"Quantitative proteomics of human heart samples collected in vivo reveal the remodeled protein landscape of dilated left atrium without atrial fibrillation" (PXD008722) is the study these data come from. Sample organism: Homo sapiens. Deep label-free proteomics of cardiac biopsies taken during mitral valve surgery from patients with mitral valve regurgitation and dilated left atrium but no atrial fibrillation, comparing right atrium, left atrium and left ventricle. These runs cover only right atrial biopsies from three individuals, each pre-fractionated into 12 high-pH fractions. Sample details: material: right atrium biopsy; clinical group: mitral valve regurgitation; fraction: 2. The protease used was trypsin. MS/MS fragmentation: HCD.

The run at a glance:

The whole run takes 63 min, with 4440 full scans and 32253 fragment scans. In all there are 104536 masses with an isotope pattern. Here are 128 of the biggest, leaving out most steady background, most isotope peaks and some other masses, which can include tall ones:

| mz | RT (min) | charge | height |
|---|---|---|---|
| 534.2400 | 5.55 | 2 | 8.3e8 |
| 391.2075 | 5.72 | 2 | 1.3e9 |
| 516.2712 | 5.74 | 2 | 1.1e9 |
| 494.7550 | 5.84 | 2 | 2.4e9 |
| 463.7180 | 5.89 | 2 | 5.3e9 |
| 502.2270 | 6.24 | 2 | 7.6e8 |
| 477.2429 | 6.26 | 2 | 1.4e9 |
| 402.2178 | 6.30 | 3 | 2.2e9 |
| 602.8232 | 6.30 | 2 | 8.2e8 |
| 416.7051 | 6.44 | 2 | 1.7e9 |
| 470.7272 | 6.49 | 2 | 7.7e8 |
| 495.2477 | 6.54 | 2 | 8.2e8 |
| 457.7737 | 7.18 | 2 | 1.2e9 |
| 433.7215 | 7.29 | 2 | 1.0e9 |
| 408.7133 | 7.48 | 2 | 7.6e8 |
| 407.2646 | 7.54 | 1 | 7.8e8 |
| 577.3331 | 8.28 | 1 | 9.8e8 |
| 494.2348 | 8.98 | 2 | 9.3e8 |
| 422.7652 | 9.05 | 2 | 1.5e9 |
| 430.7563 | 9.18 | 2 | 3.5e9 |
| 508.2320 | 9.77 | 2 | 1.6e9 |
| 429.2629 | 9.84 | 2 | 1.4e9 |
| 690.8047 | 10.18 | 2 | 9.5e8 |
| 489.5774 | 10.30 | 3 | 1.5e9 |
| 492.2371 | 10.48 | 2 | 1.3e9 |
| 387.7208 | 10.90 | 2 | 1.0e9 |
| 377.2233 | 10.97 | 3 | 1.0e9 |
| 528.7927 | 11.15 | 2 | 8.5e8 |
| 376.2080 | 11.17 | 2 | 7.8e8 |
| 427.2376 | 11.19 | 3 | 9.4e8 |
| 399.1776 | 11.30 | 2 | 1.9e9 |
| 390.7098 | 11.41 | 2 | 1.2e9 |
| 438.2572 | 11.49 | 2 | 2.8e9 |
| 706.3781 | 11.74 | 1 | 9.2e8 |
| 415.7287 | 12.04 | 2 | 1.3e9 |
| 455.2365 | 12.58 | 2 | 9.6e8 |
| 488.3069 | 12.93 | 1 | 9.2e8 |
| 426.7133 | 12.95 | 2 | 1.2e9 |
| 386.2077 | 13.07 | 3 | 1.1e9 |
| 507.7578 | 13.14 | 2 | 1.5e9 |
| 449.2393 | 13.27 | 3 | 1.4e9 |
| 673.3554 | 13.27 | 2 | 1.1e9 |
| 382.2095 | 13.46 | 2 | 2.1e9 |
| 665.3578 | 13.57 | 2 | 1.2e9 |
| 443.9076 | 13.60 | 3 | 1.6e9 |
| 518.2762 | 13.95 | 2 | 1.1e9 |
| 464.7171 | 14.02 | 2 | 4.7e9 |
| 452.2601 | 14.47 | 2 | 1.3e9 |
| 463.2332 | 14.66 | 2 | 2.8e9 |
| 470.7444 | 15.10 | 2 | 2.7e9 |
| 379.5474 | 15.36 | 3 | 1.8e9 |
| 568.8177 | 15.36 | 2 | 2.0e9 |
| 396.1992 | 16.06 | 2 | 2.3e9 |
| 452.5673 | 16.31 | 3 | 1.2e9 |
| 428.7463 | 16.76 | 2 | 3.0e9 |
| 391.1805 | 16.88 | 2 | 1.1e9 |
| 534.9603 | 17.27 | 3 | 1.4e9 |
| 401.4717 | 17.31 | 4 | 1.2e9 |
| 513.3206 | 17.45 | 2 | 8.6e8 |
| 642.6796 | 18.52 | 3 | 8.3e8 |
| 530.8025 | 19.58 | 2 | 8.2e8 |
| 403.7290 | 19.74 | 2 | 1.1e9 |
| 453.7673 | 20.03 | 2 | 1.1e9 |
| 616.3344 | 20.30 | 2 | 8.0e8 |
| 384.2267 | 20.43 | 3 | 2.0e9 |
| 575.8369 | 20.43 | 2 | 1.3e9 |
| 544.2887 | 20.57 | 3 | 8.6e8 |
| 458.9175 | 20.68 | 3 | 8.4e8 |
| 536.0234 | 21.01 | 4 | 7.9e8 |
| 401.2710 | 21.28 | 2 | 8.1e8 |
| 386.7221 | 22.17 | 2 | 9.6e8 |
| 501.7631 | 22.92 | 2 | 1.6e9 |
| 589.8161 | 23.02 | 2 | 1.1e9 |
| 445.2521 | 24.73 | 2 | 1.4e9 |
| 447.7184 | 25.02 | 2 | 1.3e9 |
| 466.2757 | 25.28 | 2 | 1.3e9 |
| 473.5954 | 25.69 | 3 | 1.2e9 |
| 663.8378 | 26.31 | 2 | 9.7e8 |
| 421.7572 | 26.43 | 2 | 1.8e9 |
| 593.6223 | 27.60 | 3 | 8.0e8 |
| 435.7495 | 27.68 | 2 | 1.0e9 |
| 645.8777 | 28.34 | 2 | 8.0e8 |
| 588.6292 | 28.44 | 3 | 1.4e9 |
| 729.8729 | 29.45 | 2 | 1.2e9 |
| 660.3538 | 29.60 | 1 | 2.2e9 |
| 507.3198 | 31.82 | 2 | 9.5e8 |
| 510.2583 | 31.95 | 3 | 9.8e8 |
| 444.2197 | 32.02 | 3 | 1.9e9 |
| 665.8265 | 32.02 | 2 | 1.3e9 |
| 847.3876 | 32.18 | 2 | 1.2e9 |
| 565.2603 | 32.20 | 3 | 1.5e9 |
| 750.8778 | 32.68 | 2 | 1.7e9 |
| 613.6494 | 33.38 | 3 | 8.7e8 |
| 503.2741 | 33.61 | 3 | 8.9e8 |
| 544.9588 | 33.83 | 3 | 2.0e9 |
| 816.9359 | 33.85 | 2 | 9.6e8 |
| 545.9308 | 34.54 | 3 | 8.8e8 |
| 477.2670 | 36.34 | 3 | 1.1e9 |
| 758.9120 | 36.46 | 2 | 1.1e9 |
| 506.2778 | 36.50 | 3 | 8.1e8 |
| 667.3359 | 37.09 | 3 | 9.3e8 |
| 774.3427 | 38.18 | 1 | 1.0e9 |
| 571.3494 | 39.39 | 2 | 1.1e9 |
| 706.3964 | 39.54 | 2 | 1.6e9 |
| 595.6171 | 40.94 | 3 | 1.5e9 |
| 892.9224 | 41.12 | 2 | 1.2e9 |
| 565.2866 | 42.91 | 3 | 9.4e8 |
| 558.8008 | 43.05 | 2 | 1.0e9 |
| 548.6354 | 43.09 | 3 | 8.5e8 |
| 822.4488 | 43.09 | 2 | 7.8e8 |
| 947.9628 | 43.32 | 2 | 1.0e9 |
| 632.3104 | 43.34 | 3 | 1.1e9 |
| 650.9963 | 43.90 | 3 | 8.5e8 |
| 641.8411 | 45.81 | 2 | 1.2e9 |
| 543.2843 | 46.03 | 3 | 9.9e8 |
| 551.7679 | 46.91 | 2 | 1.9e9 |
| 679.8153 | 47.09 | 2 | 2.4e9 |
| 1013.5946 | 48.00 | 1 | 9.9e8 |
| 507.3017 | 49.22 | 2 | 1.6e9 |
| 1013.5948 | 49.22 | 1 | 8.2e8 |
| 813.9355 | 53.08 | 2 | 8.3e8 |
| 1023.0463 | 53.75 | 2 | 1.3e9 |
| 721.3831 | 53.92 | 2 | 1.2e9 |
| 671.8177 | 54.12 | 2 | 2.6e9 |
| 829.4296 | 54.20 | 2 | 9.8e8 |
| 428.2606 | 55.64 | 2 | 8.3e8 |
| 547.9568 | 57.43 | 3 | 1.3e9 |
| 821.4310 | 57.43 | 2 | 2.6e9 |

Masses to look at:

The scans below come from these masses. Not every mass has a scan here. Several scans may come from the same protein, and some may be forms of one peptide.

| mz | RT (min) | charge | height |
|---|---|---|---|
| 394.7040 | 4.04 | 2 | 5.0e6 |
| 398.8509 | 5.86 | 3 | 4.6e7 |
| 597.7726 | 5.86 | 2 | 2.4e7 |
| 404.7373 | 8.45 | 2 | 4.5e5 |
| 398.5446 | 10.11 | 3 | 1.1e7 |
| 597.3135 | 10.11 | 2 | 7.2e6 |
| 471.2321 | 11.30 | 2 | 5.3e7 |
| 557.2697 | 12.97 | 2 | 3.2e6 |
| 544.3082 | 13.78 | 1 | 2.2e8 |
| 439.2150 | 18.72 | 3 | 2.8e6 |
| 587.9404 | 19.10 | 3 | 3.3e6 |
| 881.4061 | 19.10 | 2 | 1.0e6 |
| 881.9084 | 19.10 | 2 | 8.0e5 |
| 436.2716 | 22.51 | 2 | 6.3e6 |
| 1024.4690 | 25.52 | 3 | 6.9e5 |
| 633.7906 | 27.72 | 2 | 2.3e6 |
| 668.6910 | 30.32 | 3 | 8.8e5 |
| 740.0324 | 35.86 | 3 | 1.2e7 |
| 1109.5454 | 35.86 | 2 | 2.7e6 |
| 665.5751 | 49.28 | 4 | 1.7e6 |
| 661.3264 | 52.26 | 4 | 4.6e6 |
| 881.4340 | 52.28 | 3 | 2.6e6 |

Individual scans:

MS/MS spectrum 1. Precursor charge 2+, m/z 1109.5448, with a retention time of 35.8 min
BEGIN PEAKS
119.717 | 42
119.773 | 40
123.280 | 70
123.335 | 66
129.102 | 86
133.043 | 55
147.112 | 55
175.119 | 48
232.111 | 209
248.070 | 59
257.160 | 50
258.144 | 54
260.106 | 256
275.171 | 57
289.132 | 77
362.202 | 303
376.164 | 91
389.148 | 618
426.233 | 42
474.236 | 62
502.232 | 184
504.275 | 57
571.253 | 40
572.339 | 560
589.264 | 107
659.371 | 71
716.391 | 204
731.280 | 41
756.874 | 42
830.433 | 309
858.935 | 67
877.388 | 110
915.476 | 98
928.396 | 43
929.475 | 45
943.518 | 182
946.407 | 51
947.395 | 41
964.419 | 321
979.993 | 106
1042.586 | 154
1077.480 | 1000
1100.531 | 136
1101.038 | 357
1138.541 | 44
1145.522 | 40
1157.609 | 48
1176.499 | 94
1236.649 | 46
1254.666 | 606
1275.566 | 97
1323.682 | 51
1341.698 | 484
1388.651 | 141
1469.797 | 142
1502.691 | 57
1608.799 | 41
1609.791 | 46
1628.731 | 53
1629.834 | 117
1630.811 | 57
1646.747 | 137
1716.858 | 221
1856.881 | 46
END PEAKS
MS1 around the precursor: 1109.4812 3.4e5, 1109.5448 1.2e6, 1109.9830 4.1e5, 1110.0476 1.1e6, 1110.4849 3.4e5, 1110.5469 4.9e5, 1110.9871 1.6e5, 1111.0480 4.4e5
Possible sequences:
* C[Carbamidomethyl]VEISC[Carbamidomethyl]KSPDVINGSPISQK: confident, 99%
From: Complement factor H (CFH, P08603)
Annotated peaks: b3 at 389.148, y12 at 1254.666, y5 at 572.339, y13 at 1341.698, precursor-NH3++ at 1101.038, b8 at 964.419, y8 at 830.433, y3 at 362.202, b2 at 260.106, y16 at 1716.858, a2 at 232.111, y7 at 716.391, b4 at 502.232, y9 at 943.518, y10 at 1042.586, y14 at 1469.797, b12 at 1388.651, b15 at 1646.747, precursor-H2O++ at 1100.531, y15 at 1629.834, b7 at 877.388, b5 at 589.264, y18++ at 979.993, y17++ at 915.476, b11 at 1275.566, b10 at 1176.499, SC[Carbamidomethyl]K internal at 376.164, y1-H2O at 129.102, C[Carbamidomethyl]K internal at 289.132, y6 at 659.371, y16++ at 858.935, a4 at 474.236, SC[Carbamidomethyl] internal at 248.070, y2 at 275.171, b13 at 1502.691, y1 at 147.112, a1 at 133.043, y2-NH3 at 258.144, b15-H2O at 1628.731, b8-H2O at 946.407, y13-H2O at 1323.682, y2-H2O at 257.160, y11 at 1157.609, b17 at 1856.881, y12-H2O at 1236.649, PISQ internal at 426.233, b6-H2O at 731.280, b8-NH3 at 947.395, b5-H2O at 571.253

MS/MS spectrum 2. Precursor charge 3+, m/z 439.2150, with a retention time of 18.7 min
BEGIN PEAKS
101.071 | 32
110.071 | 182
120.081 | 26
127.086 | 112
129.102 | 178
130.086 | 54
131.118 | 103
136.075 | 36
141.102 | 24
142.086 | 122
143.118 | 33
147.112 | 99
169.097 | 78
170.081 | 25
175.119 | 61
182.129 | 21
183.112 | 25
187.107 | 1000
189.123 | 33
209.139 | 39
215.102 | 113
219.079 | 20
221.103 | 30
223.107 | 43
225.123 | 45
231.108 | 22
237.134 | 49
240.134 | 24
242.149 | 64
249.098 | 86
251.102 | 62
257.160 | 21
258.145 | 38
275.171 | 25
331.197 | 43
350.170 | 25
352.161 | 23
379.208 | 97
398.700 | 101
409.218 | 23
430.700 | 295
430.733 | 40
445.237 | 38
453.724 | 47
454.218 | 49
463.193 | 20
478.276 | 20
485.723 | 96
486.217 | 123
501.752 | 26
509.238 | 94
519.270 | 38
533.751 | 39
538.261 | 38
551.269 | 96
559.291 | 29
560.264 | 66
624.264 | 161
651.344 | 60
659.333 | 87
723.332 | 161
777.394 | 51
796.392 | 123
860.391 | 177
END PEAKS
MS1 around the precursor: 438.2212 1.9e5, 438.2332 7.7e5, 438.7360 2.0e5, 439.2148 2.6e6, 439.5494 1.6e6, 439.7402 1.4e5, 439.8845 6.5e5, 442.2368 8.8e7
Possible sequences:
* DVLQHVDSM[Oxidation]QK: confident, 99%
From: Monoglyceride lipase (MGLL, Q99685)
Annotated peaks: a2 at 187.107, y7++ at 430.700, immonium H at 110.071, y1-H2O at 129.102, y7 at 860.391, y5 at 624.264, y6 at 723.332, y8-NH3++ at 486.217, y7-CH4SO at 796.392, b2 at 215.102, y7-CH4SO++ at 398.700, y1 at 147.112, LQH internal at 379.208, y9++ at 551.269, y8-H2O++ at 485.723, y4 at 509.238, y6-CH4SO at 659.333, y5-CH4SO at 560.264, LQ internal at 242.149, y1-NH3 at 130.086, HV internal at 237.134, HV-CO internal at 209.139, y2-NH3 at 258.145, y4-CH4SO at 445.237, y9-CH4SO++ at 519.270, immonium Q at 101.071, y2 at 275.171, HVD internal at 352.161, y2-H2O at 257.160, VLQH internal at 478.276

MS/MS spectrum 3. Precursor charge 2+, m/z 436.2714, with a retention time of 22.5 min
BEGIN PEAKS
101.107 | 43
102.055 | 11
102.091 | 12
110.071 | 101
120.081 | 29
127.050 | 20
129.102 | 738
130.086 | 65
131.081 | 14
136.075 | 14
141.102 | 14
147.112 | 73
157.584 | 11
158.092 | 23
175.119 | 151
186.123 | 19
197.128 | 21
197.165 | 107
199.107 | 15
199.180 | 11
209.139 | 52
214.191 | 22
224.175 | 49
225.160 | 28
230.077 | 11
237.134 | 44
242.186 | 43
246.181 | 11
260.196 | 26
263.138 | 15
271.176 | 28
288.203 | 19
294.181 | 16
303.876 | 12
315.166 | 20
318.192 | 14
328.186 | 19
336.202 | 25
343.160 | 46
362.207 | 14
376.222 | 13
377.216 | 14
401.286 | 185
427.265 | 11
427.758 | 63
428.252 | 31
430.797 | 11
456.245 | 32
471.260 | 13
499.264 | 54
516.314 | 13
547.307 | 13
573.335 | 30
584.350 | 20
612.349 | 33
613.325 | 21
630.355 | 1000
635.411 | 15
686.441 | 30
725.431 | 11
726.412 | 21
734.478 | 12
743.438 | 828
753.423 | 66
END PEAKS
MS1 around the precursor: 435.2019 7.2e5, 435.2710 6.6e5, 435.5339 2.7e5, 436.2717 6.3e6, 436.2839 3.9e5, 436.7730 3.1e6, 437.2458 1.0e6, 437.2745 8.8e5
Possible sequences:
* KLGGDLLR: confident, 99%
From: Integrin beta-2 (ITGB2, P05107)
Annotated peaks: y6 at 630.355, y7 at 743.438, y3 at 401.286, y1 at 175.119, precursor-NH3++ at 427.758, b2-H2O at 224.175, LGGD internal at 343.160, b2 at 242.186, a1 at 101.107, y6-H2O at 612.349, y5 at 573.335, y2-NH3 at 271.176, b2-NH3 at 225.160, y1-NH3 at 158.092, a2 at 214.191, y6-NH3 at 613.325, y7-NH3 at 726.412, y2 at 288.203, b5 at 471.260, y4 at 516.314, precursor-H2O++ at 427.265, y7-H2O at 725.431, GGD internal at 230.077

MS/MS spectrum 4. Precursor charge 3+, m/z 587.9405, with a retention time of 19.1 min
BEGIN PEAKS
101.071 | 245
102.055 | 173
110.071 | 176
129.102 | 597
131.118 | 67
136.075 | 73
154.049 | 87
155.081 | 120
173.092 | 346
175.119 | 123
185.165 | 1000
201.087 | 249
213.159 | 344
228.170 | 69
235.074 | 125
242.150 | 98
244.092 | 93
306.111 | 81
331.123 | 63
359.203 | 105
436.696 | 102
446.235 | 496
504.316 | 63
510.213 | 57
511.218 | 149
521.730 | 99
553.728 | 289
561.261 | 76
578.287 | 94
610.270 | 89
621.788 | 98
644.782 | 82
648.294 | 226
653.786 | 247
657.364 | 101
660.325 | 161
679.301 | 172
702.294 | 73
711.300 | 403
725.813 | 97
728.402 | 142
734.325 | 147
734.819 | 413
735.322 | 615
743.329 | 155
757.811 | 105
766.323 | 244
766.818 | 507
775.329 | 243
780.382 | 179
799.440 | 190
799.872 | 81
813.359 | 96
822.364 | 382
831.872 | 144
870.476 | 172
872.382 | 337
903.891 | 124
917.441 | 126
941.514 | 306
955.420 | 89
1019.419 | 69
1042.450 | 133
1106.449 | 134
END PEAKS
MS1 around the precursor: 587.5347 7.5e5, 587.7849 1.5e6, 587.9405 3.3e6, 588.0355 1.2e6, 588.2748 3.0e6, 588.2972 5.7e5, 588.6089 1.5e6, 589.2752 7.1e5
Possible sequences:
* VLQDSLSM[Oxidation]HSSDSPSR: confident, 99%
From: Muscular LMNA-interacting protein (MLIP, Q5VWP3)
Annotated peaks: a2 at 185.165, y7 at 735.322, y14-NH3++ at 766.818, y4 at 446.235, y13++ at 711.300, b2 at 213.159, y8 at 872.382, y10++ at 553.728, y12++ at 653.786, immonium Q at 101.071, y14-H2O++ at 766.323, y14++ at 775.329, y6 at 648.294, immonium H at 110.071, y13-CH4SO++ at 679.301, y14-CH4SO++ at 743.329, y15++ at 831.872, y10 at 1106.449, y10-CH4SO at 1042.450, SM[Oxidation] internal at 235.074, y1 at 175.119, y3 at 359.203, y8++ at 436.696, y10-CH4SO++ at 521.730, LQ internal at 242.150, y12-CH4SO++ at 621.788, QD internal at 244.092, y11++ at 610.270, y9-CH4SO at 955.420, y12-H2O++ at 644.782, y15-CH4SO++ at 799.872, y5 at 561.261, y13-H2O++ at 702.294, y9 at 1019.419, QDS internal at 331.123, y9++ at 510.213

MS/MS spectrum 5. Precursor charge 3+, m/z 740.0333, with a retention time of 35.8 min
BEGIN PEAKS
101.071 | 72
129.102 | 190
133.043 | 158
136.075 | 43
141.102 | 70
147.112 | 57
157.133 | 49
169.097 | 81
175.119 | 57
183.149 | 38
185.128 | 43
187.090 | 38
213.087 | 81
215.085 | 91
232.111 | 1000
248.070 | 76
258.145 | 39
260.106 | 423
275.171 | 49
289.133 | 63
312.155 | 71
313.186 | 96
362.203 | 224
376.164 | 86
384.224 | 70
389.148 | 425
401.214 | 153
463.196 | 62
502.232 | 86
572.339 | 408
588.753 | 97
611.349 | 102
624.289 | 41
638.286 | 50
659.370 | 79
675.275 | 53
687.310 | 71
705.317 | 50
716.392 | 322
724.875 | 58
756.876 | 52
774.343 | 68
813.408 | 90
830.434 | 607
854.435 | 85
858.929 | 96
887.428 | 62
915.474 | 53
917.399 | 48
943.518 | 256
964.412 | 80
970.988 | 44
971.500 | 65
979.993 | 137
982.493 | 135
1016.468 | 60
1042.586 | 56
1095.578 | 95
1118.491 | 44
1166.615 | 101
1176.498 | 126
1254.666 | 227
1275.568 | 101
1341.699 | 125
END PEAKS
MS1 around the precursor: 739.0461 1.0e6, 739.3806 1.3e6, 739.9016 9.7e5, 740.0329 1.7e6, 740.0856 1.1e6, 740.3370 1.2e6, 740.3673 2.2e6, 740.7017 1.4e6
Same neutral mass as scan 1, in a different charge state and at about the same time. The peaks in common include scan 1's y8, y9, y10, y12, y13, y16++, y17++ and y18++.
Possible sequences:
* C[Carbamidomethyl]VEISC[Carbamidomethyl]KSPDVINGSPISQK: confident, 99%
From: Complement factor H (CFH, P08603)
Annotated peaks: a2 at 232.111, y8 at 830.434, b3 at 389.148, b2 at 260.106, y5 at 572.339, y7 at 716.392, y9 at 943.518, y12 at 1254.666, y3 at 362.203, y1-H2O at 129.102, a1 at 133.043, y18++ at 979.993, b10 at 1176.498, y13 at 1341.699, b11 at 1275.568, b10++ at 588.753, y16++ at 858.929, KSP internal at 313.186, y8-NH3 at 813.408, b4 at 502.232, SC[Carbamidomethyl]K internal at 376.164, PD internal at 213.087, b8 at 964.412, y6 at 659.370, SC[Carbamidomethyl] internal at 248.070, immonium Q at 101.071, PDV internal at 312.155, VING internal at 384.224, C[Carbamidomethyl]K internal at 289.133, SC[Carbamidomethyl]KS internal at 463.196, y1 at 147.112, y10 at 1042.586, y17++ at 915.474, b11++ at 638.286, y2 at 275.171, y18-H2O++ at 970.988, y2-NH3 at 258.145

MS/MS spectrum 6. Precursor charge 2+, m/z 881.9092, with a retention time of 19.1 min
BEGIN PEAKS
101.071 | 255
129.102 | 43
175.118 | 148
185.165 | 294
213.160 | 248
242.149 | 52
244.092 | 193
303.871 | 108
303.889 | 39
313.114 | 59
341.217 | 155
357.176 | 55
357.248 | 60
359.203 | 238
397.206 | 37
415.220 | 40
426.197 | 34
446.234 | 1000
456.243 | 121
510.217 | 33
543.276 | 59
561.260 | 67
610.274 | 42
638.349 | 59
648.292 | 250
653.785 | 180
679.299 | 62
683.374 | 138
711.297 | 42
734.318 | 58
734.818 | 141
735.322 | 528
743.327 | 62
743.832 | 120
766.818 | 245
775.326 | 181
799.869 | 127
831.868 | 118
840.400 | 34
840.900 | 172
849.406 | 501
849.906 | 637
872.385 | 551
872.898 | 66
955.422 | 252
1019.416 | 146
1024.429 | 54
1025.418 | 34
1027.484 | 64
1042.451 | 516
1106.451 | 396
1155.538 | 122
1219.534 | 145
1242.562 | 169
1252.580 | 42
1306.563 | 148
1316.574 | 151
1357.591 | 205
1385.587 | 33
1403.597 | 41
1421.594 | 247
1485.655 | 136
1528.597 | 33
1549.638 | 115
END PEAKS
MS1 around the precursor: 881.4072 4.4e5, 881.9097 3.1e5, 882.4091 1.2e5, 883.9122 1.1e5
Possible sequences:
* VLQDSLSM[Oxidation]HSSDSPSR as its M+1 isotope: confident, 99%
From: Muscular LMNA-interacting protein (MLIP, Q5VWP3)
Annotated peaks: y4 at 446.234, precursor-CH4SO++ isotope at 849.906, y8 at 872.385, y7 at 735.322, y10-CH4SO at 1042.451, precursor-CH4SO++ at 849.406, y10 at 1106.451, a2 at 185.165, immonium Q at 101.071, y9-CH4SO at 955.422, y6 at 648.292, b2 at 213.160, y13 at 1421.594, y14-NH3++ at 766.818, y3 at 359.203, y13-CH4SO at 1357.591, QD internal at 244.092, y14++ at 775.326, y12++ at 653.785, y12-CH4SO at 1242.562, b3 at 341.217, b12 at 1316.574, y1 at 175.118, y12 at 1306.563, y9 at 1019.416, y11 at 1219.534, y14-CH4SO at 1485.655, y15-CH4SO++ at 799.869, y11-CH4SO at 1155.538, b4 at 456.243, y14-CH4SO++ isotope at 743.832, y15++ at 831.868, y14 at 1549.638, y5 at 561.260, precursor-NH3++ at 872.898, b9 at 1027.484, y14-CH4SO++ at 743.327, y13-CH4SO++ at 679.299, b6-H2O at 638.349, b5 at 543.276, LQD internal at 357.176, LQ internal at 242.149, y11++ at 610.274, b12-CH4SO at 1252.580, y13++ at 711.297, b13 at 1403.597, b13-H2O at 1385.587, y9++ at 510.217

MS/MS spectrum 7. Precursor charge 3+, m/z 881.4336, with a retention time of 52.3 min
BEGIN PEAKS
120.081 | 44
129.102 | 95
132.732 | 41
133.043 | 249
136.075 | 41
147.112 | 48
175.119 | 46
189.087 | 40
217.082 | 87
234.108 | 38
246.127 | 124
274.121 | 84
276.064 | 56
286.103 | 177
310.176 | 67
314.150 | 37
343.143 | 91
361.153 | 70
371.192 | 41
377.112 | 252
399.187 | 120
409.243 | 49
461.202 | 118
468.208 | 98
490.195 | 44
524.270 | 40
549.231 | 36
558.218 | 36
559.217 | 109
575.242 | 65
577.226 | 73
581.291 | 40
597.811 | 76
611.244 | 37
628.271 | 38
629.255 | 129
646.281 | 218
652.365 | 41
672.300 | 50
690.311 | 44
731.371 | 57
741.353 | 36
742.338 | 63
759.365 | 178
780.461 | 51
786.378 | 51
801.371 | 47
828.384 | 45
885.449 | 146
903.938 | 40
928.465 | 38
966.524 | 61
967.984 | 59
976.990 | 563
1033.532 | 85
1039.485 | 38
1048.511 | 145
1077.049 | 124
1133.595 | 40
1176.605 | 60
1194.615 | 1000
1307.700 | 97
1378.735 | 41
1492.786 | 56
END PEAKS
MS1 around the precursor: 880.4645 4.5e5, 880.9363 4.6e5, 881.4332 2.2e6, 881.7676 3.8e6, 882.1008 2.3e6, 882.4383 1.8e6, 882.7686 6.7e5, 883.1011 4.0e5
Possible sequences:
* TDC[Carbamidomethyl]LSLPSFENAIPMGEKKDVYK: confident, 99%
From: Complement factor H (CFH, P08603)
Annotated peaks: y10 at 1194.615, y17++ at 976.990, b3 at 377.112, immonium C(cam) at 133.043, PSFENA internal at 646.281, C[Carbamidomethyl]L-CO internal at 246.127, y19++ at 1077.049, PSFE internal at 461.202, b5-H2O at 559.217, y11 at 1307.700, y1-H2O at 129.102, C[Carbamidomethyl]LS-H2O internal at 343.143, b2 at 217.082, y18++ at 1033.532, C[Carbamidomethyl]L internal at 274.121, y10++ at 597.811, b5 at 577.226, C[Carbamidomethyl]LS internal at 361.153, y2 at 310.176, PSFEN internal at 575.242, y8 at 966.524, y10-H2O at 1176.605, y17-H2O++ at 967.984, DC[Carbamidomethyl] internal at 276.064, y13 at 1492.786, y6 at 780.461, b6-H2O at 672.300, y3 at 409.243, y1 at 147.112, immonium F at 120.081, b4 at 490.195, b6 at 690.311, y12 at 1378.735, y5 at 652.365, immonium Y at 136.075, a2 at 189.087, y4 at 524.270, y20++ at 1133.595, y16++ at 928.465, a5 at 549.231

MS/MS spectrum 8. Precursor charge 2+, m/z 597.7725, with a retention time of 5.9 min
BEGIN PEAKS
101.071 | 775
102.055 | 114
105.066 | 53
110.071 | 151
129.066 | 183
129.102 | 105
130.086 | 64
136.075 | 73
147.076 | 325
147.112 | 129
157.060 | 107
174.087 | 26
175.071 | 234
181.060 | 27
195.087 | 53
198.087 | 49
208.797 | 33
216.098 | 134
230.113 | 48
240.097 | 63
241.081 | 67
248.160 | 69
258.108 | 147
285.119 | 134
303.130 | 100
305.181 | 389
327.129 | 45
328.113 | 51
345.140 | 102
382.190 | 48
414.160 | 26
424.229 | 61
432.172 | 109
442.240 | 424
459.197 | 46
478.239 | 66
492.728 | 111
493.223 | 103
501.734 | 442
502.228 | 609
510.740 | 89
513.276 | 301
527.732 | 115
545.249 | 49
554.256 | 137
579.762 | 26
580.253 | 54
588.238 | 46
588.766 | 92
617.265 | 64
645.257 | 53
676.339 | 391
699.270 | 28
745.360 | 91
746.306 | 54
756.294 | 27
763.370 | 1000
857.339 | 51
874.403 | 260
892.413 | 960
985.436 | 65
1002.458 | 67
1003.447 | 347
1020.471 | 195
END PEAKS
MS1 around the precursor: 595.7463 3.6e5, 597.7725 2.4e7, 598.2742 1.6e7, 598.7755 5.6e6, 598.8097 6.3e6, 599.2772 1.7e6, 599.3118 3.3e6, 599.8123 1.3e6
Possible sequences:
* SSQESYAHGTK: confident, 99%
From: Complement factor H (CFH, P08603)
Annotated peaks: y7 at 763.370, y8 at 892.413, immonium Q at 101.071, y9-NH3++ at 502.228, y9-H2O++ at 501.734, y4 at 442.240, y6 at 676.339, y3 at 305.181, y9-NH3 at 1003.447, a2 at 147.076, y5 at 513.276, y8-H2O at 874.403, b2 at 175.071, y9 at 1020.471, immonium H at 110.071, QE internal at 258.108, y10++ at 554.256, b3-H2O at 285.119, SQ internal at 216.098, y1 at 147.112, immonium E at 102.055, b4 at 432.172, b2-H2O at 157.060, y1-H2O at 129.102, SQE internal at 345.140, b3 at 303.130, precursor-H2O++ at 588.766, y7-H2O at 745.360, y9++ at 510.740, immonium Y at 136.075, y2 at 248.160, y9-H2O at 1002.458, y1-NH3 at 130.086, QE-H2O internal at 240.097, y4-H2O at 424.229, HG internal at 195.087, SQ-H2O internal at 198.087, y10-H2O++ at 545.249, y7++ at 382.190, QE-CO internal at 230.113, SYAH internal at 459.197, SQE-H2O internal at 327.129, b4-H2O at 414.160

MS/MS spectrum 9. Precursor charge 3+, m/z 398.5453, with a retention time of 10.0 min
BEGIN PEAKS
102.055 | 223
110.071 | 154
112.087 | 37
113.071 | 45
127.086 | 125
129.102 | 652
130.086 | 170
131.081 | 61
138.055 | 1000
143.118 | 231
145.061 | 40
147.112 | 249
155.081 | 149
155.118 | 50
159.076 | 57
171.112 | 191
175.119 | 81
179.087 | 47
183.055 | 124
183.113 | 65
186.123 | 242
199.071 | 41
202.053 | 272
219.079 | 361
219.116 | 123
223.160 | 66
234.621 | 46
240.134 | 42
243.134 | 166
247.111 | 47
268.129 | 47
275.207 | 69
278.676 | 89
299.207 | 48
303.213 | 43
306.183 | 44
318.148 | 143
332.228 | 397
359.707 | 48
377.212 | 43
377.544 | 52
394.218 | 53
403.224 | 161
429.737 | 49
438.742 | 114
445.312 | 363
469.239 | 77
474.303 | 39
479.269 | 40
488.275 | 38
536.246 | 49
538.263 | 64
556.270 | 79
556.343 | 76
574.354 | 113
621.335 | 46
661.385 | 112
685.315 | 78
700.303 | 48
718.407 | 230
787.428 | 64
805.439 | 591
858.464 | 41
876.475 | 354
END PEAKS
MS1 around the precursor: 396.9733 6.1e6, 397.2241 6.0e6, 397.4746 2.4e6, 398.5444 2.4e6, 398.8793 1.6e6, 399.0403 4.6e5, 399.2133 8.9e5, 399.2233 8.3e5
Possible sequences:
* AM[Oxidation]VASGSELGKK: confident, 99%
From: Adenylate kinase 2, mitochondrial (AK2, P54819)
Annotated peaks: y1-H2O at 129.102, y8 at 805.439, y3 at 332.228, y4 at 445.312, b2 at 219.079, y9 at 876.475, y1 at 147.112, GK internal at 186.123, VA-CO internal at 143.118, y7 at 718.407, immonium E at 102.055, VA internal at 171.112, y1-NH3 at 130.086, EL internal at 243.134, y8++ at 403.224, b2-CH4SO at 155.081, b3 at 318.148, M[Oxidation]V-CO internal at 219.116, y9++ at 438.742, y5 at 574.354, y6 at 661.385, y5-H2O++ at 278.676, b7-CH4SO at 556.270, b8-CH4SO at 685.315, b6-CH4SO at 469.239, y5-H2O at 556.343, y2 at 275.207, y4++ at 223.160, y8-H2O at 787.428, AS-CO internal at 131.081, AS internal at 159.076, y8-H2O++ at 394.218, precursor-CH4SO+++ isotope at 377.544, y9-H2O++ at 429.737, y7++ at 359.707, LGK internal at 299.207, M[Oxidation]V internal at 247.111, precursor-CH4SO+++ at 377.212, y9-H2O at 858.464, SG internal at 145.061, y10-H2O++ at 479.269, y10++ at 488.275

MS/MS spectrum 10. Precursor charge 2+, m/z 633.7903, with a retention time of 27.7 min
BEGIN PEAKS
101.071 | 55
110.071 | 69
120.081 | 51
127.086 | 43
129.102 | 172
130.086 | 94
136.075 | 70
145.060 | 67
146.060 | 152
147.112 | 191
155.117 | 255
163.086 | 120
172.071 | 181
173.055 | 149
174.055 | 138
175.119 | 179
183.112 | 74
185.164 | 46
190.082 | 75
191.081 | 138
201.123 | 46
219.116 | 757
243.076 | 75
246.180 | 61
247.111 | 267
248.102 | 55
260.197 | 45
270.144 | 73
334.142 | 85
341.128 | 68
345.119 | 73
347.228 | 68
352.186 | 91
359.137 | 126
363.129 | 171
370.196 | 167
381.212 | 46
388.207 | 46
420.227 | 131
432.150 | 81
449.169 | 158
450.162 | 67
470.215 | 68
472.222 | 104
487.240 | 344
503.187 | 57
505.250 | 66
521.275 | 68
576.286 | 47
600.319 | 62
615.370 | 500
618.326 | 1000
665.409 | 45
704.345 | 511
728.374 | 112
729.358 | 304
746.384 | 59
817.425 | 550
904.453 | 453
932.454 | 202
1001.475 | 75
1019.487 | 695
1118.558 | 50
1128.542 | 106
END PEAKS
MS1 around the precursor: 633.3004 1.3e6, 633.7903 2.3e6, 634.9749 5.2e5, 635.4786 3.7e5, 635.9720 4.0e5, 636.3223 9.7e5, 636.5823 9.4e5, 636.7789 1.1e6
Possible sequences:
* DGW[Trp->Kynurenin]SAQPTC[Carbamidomethyl]IK: fairly confident, 90%
From: Complement factor H (CFH, P08603)
Annotated peaks: y5 at 618.326, y7 at 817.425, y8 at 904.453, y6-NH3 at 729.358, y1 at 147.112, y1-H2O at 129.102, b3 at 363.129, b2 at 173.055, y3 at 420.227, PTC[Carbamidomethyl] internal at 359.137, y6-H2O at 728.374, PTC[Carbamidomethyl]I internal at 472.222, y1-NH3 at 130.086, b4-H2O at 432.150, b3-H2O at 345.119, PTC[Carbamidomethyl]-H2O internal at 341.128, y4 at 521.275, b4 at 450.162, a2 at 145.060, y5-H2O at 600.319, y6 at 746.384, b5-H2O at 503.187, immonium Q at 101.071, y2 at 260.197

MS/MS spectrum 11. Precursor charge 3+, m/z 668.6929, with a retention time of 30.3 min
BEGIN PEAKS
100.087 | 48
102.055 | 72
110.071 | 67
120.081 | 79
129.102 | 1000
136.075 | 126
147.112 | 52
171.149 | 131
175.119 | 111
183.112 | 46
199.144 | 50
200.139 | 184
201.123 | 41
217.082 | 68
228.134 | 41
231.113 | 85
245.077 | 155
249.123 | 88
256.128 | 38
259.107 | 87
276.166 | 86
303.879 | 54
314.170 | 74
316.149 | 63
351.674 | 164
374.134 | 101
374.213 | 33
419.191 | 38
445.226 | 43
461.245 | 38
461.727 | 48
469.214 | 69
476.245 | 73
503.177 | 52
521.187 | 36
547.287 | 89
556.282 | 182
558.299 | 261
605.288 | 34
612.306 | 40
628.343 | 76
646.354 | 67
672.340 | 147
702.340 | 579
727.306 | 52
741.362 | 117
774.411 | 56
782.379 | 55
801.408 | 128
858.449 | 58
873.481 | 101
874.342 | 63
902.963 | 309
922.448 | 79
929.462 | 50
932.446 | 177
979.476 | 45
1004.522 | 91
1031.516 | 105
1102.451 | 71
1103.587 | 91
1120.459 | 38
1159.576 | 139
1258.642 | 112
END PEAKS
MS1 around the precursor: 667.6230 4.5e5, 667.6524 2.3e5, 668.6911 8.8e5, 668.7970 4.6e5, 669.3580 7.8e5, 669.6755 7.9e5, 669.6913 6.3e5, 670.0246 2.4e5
Possible sequences:
* AKPGTYKVQVMVPEAETR: confident, 99%
From: BOS complex subunit NOMO1 (NOMO1, Q15155) (or a close relative)
Annotated peaks: y6 at 702.340, y16++ at 902.963, b2 at 200.139, y8 at 932.446, y6++ at 351.674, y10 at 1159.576, y7 at 801.408, immonium Y at 136.075, y11 at 1258.642, y1 at 175.119, y9 at 1031.516, PGTYK internal at 547.287, y2 at 276.166, y4 at 476.245, immonium E at 102.055, PGTYKV internal at 646.354, b2-NH3 at 183.112, b5++ at 228.134, PGT internal at 256.128, PGTY internal at 419.191, y5 at 605.288

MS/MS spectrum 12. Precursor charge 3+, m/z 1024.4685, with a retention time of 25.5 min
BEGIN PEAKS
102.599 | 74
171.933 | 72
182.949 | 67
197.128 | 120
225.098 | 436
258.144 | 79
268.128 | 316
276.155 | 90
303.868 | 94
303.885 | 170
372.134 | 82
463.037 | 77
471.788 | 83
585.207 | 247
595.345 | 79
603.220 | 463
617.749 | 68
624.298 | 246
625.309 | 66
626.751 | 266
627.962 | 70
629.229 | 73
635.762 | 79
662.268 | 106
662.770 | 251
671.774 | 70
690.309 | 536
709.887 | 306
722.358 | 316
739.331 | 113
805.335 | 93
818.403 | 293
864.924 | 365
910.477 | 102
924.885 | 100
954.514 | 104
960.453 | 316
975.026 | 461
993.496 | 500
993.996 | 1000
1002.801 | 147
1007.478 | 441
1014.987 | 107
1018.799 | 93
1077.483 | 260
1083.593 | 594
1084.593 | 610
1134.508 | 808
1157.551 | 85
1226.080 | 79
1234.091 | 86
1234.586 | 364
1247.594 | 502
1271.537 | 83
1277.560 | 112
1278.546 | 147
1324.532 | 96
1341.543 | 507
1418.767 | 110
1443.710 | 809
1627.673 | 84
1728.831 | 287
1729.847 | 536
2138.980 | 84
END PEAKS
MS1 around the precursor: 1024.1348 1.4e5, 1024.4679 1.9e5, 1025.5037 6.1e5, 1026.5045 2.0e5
Possible sequences:
* SHM[Oxidation]SGSPGPGGSNTAPSTPVIGGSDKPGMEEK as its M+2 isotope: fairly confident, 90%
From: Extended synaptotagmin-2 (ESYT2, A0FGR8)
Annotated peaks: y14 at 1443.710, y11 at 1134.508, y6 at 690.309, y17 isotope at 1729.847, b15 at 1341.543, y12 at 1247.594, b6 at 603.220, b2 at 225.098, y17++ at 864.924, y26++ isotope at 1234.586, y14++ at 722.358, y7 at 818.403, y17 at 1728.831, b14-H2O++ at 626.751, y10 at 1077.483, b15-H2O++ isotope at 662.770, b6-H2O at 585.207, y12++ at 624.298, PV internal at 197.128, b15-H2O++ at 662.268, b18-NH3++ at 805.335, y2 at 276.155, y26++ at 1234.091, b3 at 372.134, y2-H2O at 258.144, PSTPVI internal at 595.345, b14++ at 635.762

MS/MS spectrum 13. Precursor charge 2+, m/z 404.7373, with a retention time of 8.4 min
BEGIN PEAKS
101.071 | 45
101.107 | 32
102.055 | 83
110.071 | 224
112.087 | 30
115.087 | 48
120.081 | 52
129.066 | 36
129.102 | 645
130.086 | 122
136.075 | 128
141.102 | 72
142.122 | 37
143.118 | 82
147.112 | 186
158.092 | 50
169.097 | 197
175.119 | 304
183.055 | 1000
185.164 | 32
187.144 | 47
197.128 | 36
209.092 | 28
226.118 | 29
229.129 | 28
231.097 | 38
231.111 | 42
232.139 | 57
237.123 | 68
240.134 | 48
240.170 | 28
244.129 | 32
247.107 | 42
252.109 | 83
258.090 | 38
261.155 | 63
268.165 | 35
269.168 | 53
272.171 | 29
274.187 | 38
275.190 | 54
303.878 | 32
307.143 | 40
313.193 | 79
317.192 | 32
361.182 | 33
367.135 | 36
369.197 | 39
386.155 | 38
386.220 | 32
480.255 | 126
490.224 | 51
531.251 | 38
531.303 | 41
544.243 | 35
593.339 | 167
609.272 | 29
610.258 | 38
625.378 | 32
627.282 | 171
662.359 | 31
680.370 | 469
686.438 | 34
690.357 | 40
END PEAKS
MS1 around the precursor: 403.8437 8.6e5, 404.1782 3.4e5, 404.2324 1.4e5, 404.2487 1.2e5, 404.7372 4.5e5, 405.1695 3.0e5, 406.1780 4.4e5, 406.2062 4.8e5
Possible sequences:
* KSLYAAR: confident, 99%
From: Deoxynucleoside triphosphate triphosphohydrolase SAMHD1 (SAMHD1, Q9Y3Z3)
Annotated peaks: y6 at 680.370, y1 at 175.119, y5 at 593.339, immonium Y at 136.075, y4 at 480.255, y1-NH3 at 158.092, a1 at 101.107, y3 at 317.192, y6-H2O at 662.359, immonium R-NH3 at 112.087, y2-NH3 at 229.129

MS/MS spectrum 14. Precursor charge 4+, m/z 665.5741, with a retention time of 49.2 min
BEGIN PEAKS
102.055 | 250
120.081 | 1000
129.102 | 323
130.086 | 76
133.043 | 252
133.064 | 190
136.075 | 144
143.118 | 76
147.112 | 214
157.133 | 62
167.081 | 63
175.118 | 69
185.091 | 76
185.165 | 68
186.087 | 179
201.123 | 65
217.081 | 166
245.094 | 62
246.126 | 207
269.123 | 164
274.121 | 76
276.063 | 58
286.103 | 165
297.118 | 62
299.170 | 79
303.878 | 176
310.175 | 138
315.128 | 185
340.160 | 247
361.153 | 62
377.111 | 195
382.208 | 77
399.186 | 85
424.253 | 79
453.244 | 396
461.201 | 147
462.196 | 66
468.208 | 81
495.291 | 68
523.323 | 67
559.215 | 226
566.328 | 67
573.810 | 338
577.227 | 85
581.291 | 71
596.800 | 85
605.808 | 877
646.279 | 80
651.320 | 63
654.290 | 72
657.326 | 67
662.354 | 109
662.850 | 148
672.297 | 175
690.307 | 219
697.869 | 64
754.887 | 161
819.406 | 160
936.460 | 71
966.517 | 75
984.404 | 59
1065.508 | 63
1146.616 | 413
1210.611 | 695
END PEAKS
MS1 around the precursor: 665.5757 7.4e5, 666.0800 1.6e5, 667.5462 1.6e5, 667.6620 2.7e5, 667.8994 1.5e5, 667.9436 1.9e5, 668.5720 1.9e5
Possible sequences:
* TDC[Carbamidomethyl]LSLPSFENAIPM[Oxidation]GEKKDVYK as its M+1 isotope: fairly confident, 95%
From: Complement factor H (CFH, P08603)
Annotated peaks: immonium F at 120.081, y10++ at 605.808, y10 at 1210.611, y10-CH4SO at 1146.616, y10-CH4SO++ at 573.810, y1-H2O at 129.102, immonium C(cam) at 133.043, immonium E at 102.055, b5-H2O at 559.215, b6 at 690.307, y1 at 147.112, C[Carbamidomethyl]L-CO internal at 246.126, b3 at 377.111, ENA internal at 315.128, NA internal at 186.087, b6-H2O at 672.297, b2 at 217.081, y13++ at 754.887, y14++ at 819.406, y11++ isotope at 662.850, PSFE internal at 461.201, immonium Y at 136.075, y2 at 310.175, y11++ at 662.354, b5 at 577.227, y10-H2O++ at 596.800, PSFENA internal at 646.279, NAI internal at 299.170, C[Carbamidomethyl]L internal at 274.121, PS internal at 185.091, y1-NH3 at 130.086, y8 at 966.517, y16++ at 936.460, FENA internal at 462.196, LS internal at 201.123, y12++ at 697.869, PS-H2O internal at 167.081, ENA-H2O internal at 297.118, C[Carbamidomethyl]LS internal at 361.153, PM[Oxidation] internal at 245.094, DC[Carbamidomethyl] internal at 276.063

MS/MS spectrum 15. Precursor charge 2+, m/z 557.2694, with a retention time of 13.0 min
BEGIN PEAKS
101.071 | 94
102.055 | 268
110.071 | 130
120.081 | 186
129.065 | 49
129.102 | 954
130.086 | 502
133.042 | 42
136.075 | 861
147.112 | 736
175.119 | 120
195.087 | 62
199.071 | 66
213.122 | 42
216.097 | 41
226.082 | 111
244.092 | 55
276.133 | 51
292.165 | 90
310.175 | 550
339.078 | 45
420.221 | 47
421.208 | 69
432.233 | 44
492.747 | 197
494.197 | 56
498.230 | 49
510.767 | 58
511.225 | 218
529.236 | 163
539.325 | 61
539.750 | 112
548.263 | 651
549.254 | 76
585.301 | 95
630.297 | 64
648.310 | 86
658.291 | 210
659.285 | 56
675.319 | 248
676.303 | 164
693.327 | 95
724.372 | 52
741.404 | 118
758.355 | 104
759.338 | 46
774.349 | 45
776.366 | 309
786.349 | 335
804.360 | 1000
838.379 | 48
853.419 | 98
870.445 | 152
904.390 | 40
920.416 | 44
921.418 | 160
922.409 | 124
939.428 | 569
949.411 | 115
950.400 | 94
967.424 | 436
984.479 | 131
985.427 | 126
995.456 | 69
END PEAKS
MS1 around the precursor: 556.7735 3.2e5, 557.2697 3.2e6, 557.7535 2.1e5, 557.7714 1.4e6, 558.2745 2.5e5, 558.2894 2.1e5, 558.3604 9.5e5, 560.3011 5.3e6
Possible sequences:
* ENERFQYK: confident, 99%
From: Complement factor H (CFH, P08603)
Annotated peaks: b6 at 804.360, y1-H2O at 129.102, immonium Y at 136.075, y1 at 147.112, precursor-H2O++ at 548.263, a7 at 939.428, y2 at 310.175, y1-NH3 at 130.086, b7 at 967.424, b6-H2O at 786.349, a6 at 776.366, a1 at 102.055, b4-H2O at 511.225, b5-H2O at 658.291, y7++ at 492.747, immonium F at 120.081, b5 at 676.303, b4 at 529.236, y6 at 870.445, y7 at 984.479, y5 at 741.404, b7-H2O at 949.411, b2-H2O at 226.082, y6-NH3 at 853.419, y4 at 585.301, immonium Q at 101.071, b7-NH3 at 950.400, y2-H2O at 292.165, a5 at 648.310, y3-NH3 at 421.208, b2 at 244.092, y5-NH3 at 724.372, FQ internal at 276.133, y3-H2O at 420.221, RFQ internal at 432.233, a2 at 216.097

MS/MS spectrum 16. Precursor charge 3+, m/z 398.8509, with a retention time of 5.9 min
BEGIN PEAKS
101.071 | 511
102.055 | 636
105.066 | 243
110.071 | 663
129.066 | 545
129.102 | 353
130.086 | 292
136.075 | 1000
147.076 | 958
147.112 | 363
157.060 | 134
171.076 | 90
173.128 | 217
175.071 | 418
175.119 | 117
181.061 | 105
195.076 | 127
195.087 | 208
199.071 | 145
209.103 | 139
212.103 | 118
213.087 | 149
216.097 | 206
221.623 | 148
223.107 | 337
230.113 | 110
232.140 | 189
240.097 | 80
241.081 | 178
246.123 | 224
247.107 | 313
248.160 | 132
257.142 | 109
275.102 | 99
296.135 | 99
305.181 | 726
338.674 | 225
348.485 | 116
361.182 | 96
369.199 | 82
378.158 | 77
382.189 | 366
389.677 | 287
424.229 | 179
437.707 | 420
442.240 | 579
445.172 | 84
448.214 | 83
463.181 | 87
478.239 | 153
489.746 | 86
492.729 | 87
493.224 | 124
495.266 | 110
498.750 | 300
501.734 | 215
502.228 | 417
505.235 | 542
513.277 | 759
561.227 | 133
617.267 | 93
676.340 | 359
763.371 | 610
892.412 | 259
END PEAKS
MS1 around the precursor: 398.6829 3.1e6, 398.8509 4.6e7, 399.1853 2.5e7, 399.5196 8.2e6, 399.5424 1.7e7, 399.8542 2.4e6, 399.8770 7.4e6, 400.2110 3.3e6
The same neutral mass as scan 8, at another charge and at about the same time. Recurring here: that scan's y2, y3, y4, y5, y6, y7, y7++ and y8.
Possible sequences:
* SSQESYAHGTK: confident, 99%
From: Complement factor H (CFH, P08603)
Annotated peaks: immonium Y at 136.075, a2 at 147.076, y5 at 513.277, y3 at 305.181, immonium H at 110.071, immonium E at 102.055, y7 at 763.371, y4 at 442.240, immonium Q at 101.071, y8-H2O++ at 437.707, b2 at 175.071, y9-NH3++ at 502.228, y7++ at 382.189, y1 at 147.112, y6 at 676.340, y1-H2O at 129.102, y1-NH3 at 130.086, y8 at 892.412, y6++ at 338.674, y9-H2O++ at 501.734, HG internal at 195.087, SQ internal at 216.097, y4-H2O at 424.229, y4++ at 221.623, AH internal at 209.103, b2-H2O at 157.060, y2 at 248.160, y5-H2O at 495.266, y5++ at 257.142, HGT internal at 296.135

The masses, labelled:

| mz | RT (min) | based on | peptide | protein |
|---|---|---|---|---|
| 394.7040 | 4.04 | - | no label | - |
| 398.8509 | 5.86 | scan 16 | SSQESYAHGTK | CFH |
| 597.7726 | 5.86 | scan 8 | SSQESYAHGTK | CFH |
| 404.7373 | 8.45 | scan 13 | KSLYAAR | SAMHD1 |
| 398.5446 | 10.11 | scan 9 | AM[Oxidation]VASGSELGKK | AK2 |
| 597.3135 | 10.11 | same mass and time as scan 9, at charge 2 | AM[Oxidation]VASGSELGKK | AK2 |
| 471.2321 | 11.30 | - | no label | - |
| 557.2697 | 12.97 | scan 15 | ENERFQYK | CFH |
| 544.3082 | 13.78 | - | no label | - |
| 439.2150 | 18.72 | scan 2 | DVLQHVDSM[Oxidation]QK | MGLL |
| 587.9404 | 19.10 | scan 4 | VLQDSLSM[Oxidation]HSSDSPSR | MLIP |
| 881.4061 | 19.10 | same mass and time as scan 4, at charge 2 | VLQDSLSM[Oxidation]HSSDSPSR | MLIP |
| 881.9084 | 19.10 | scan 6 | VLQDSLSM[Oxidation]HSSDSPSR as its M+1 isotope | MLIP |
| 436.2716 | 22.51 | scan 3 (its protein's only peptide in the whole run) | KLGGDLLR | ITGB2 (rests on one peptide) |
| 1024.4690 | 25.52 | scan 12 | SHM[Oxidation]SGSPGPGGSNTAPSTPVIGGSDKPGMEEK as its M+2 isotope | ESYT2 |
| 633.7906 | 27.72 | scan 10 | DGW[Trp->Kynurenin]SAQPTC[Carbamidomethyl]IK | CFH |
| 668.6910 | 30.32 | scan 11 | AKPGTYKVQVMVPEAETR | NOMO1 (or a close relative) |
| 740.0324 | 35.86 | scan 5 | C[Carbamidomethyl]VEISC[Carbamidomethyl]KSPDVINGSPISQK | CFH |
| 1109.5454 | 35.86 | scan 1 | C[Carbamidomethyl]VEISC[Carbamidomethyl]KSPDVINGSPISQK | CFH |
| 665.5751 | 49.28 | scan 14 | TDC[Carbamidomethyl]LSLPSFENAIPM[Oxidation]GEKKDVYK as its M+1 isotope | CFH |
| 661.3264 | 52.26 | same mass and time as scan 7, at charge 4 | TDC[Carbamidomethyl]LSLPSFENAIPMGEKKDVYK | CFH |
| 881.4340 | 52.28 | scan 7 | TDC[Carbamidomethyl]LSLPSFENAIPMGEKKDVYK | CFH |

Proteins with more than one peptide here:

- Scans 1, 5, 7, 8, 10, 14, 15 and 16: 5 peptides of Complement factor H (CFH, P08603). These scans cover residues 205-224, 229-236, 497-507, 886-896 and 987-1009 of its 1231 residues.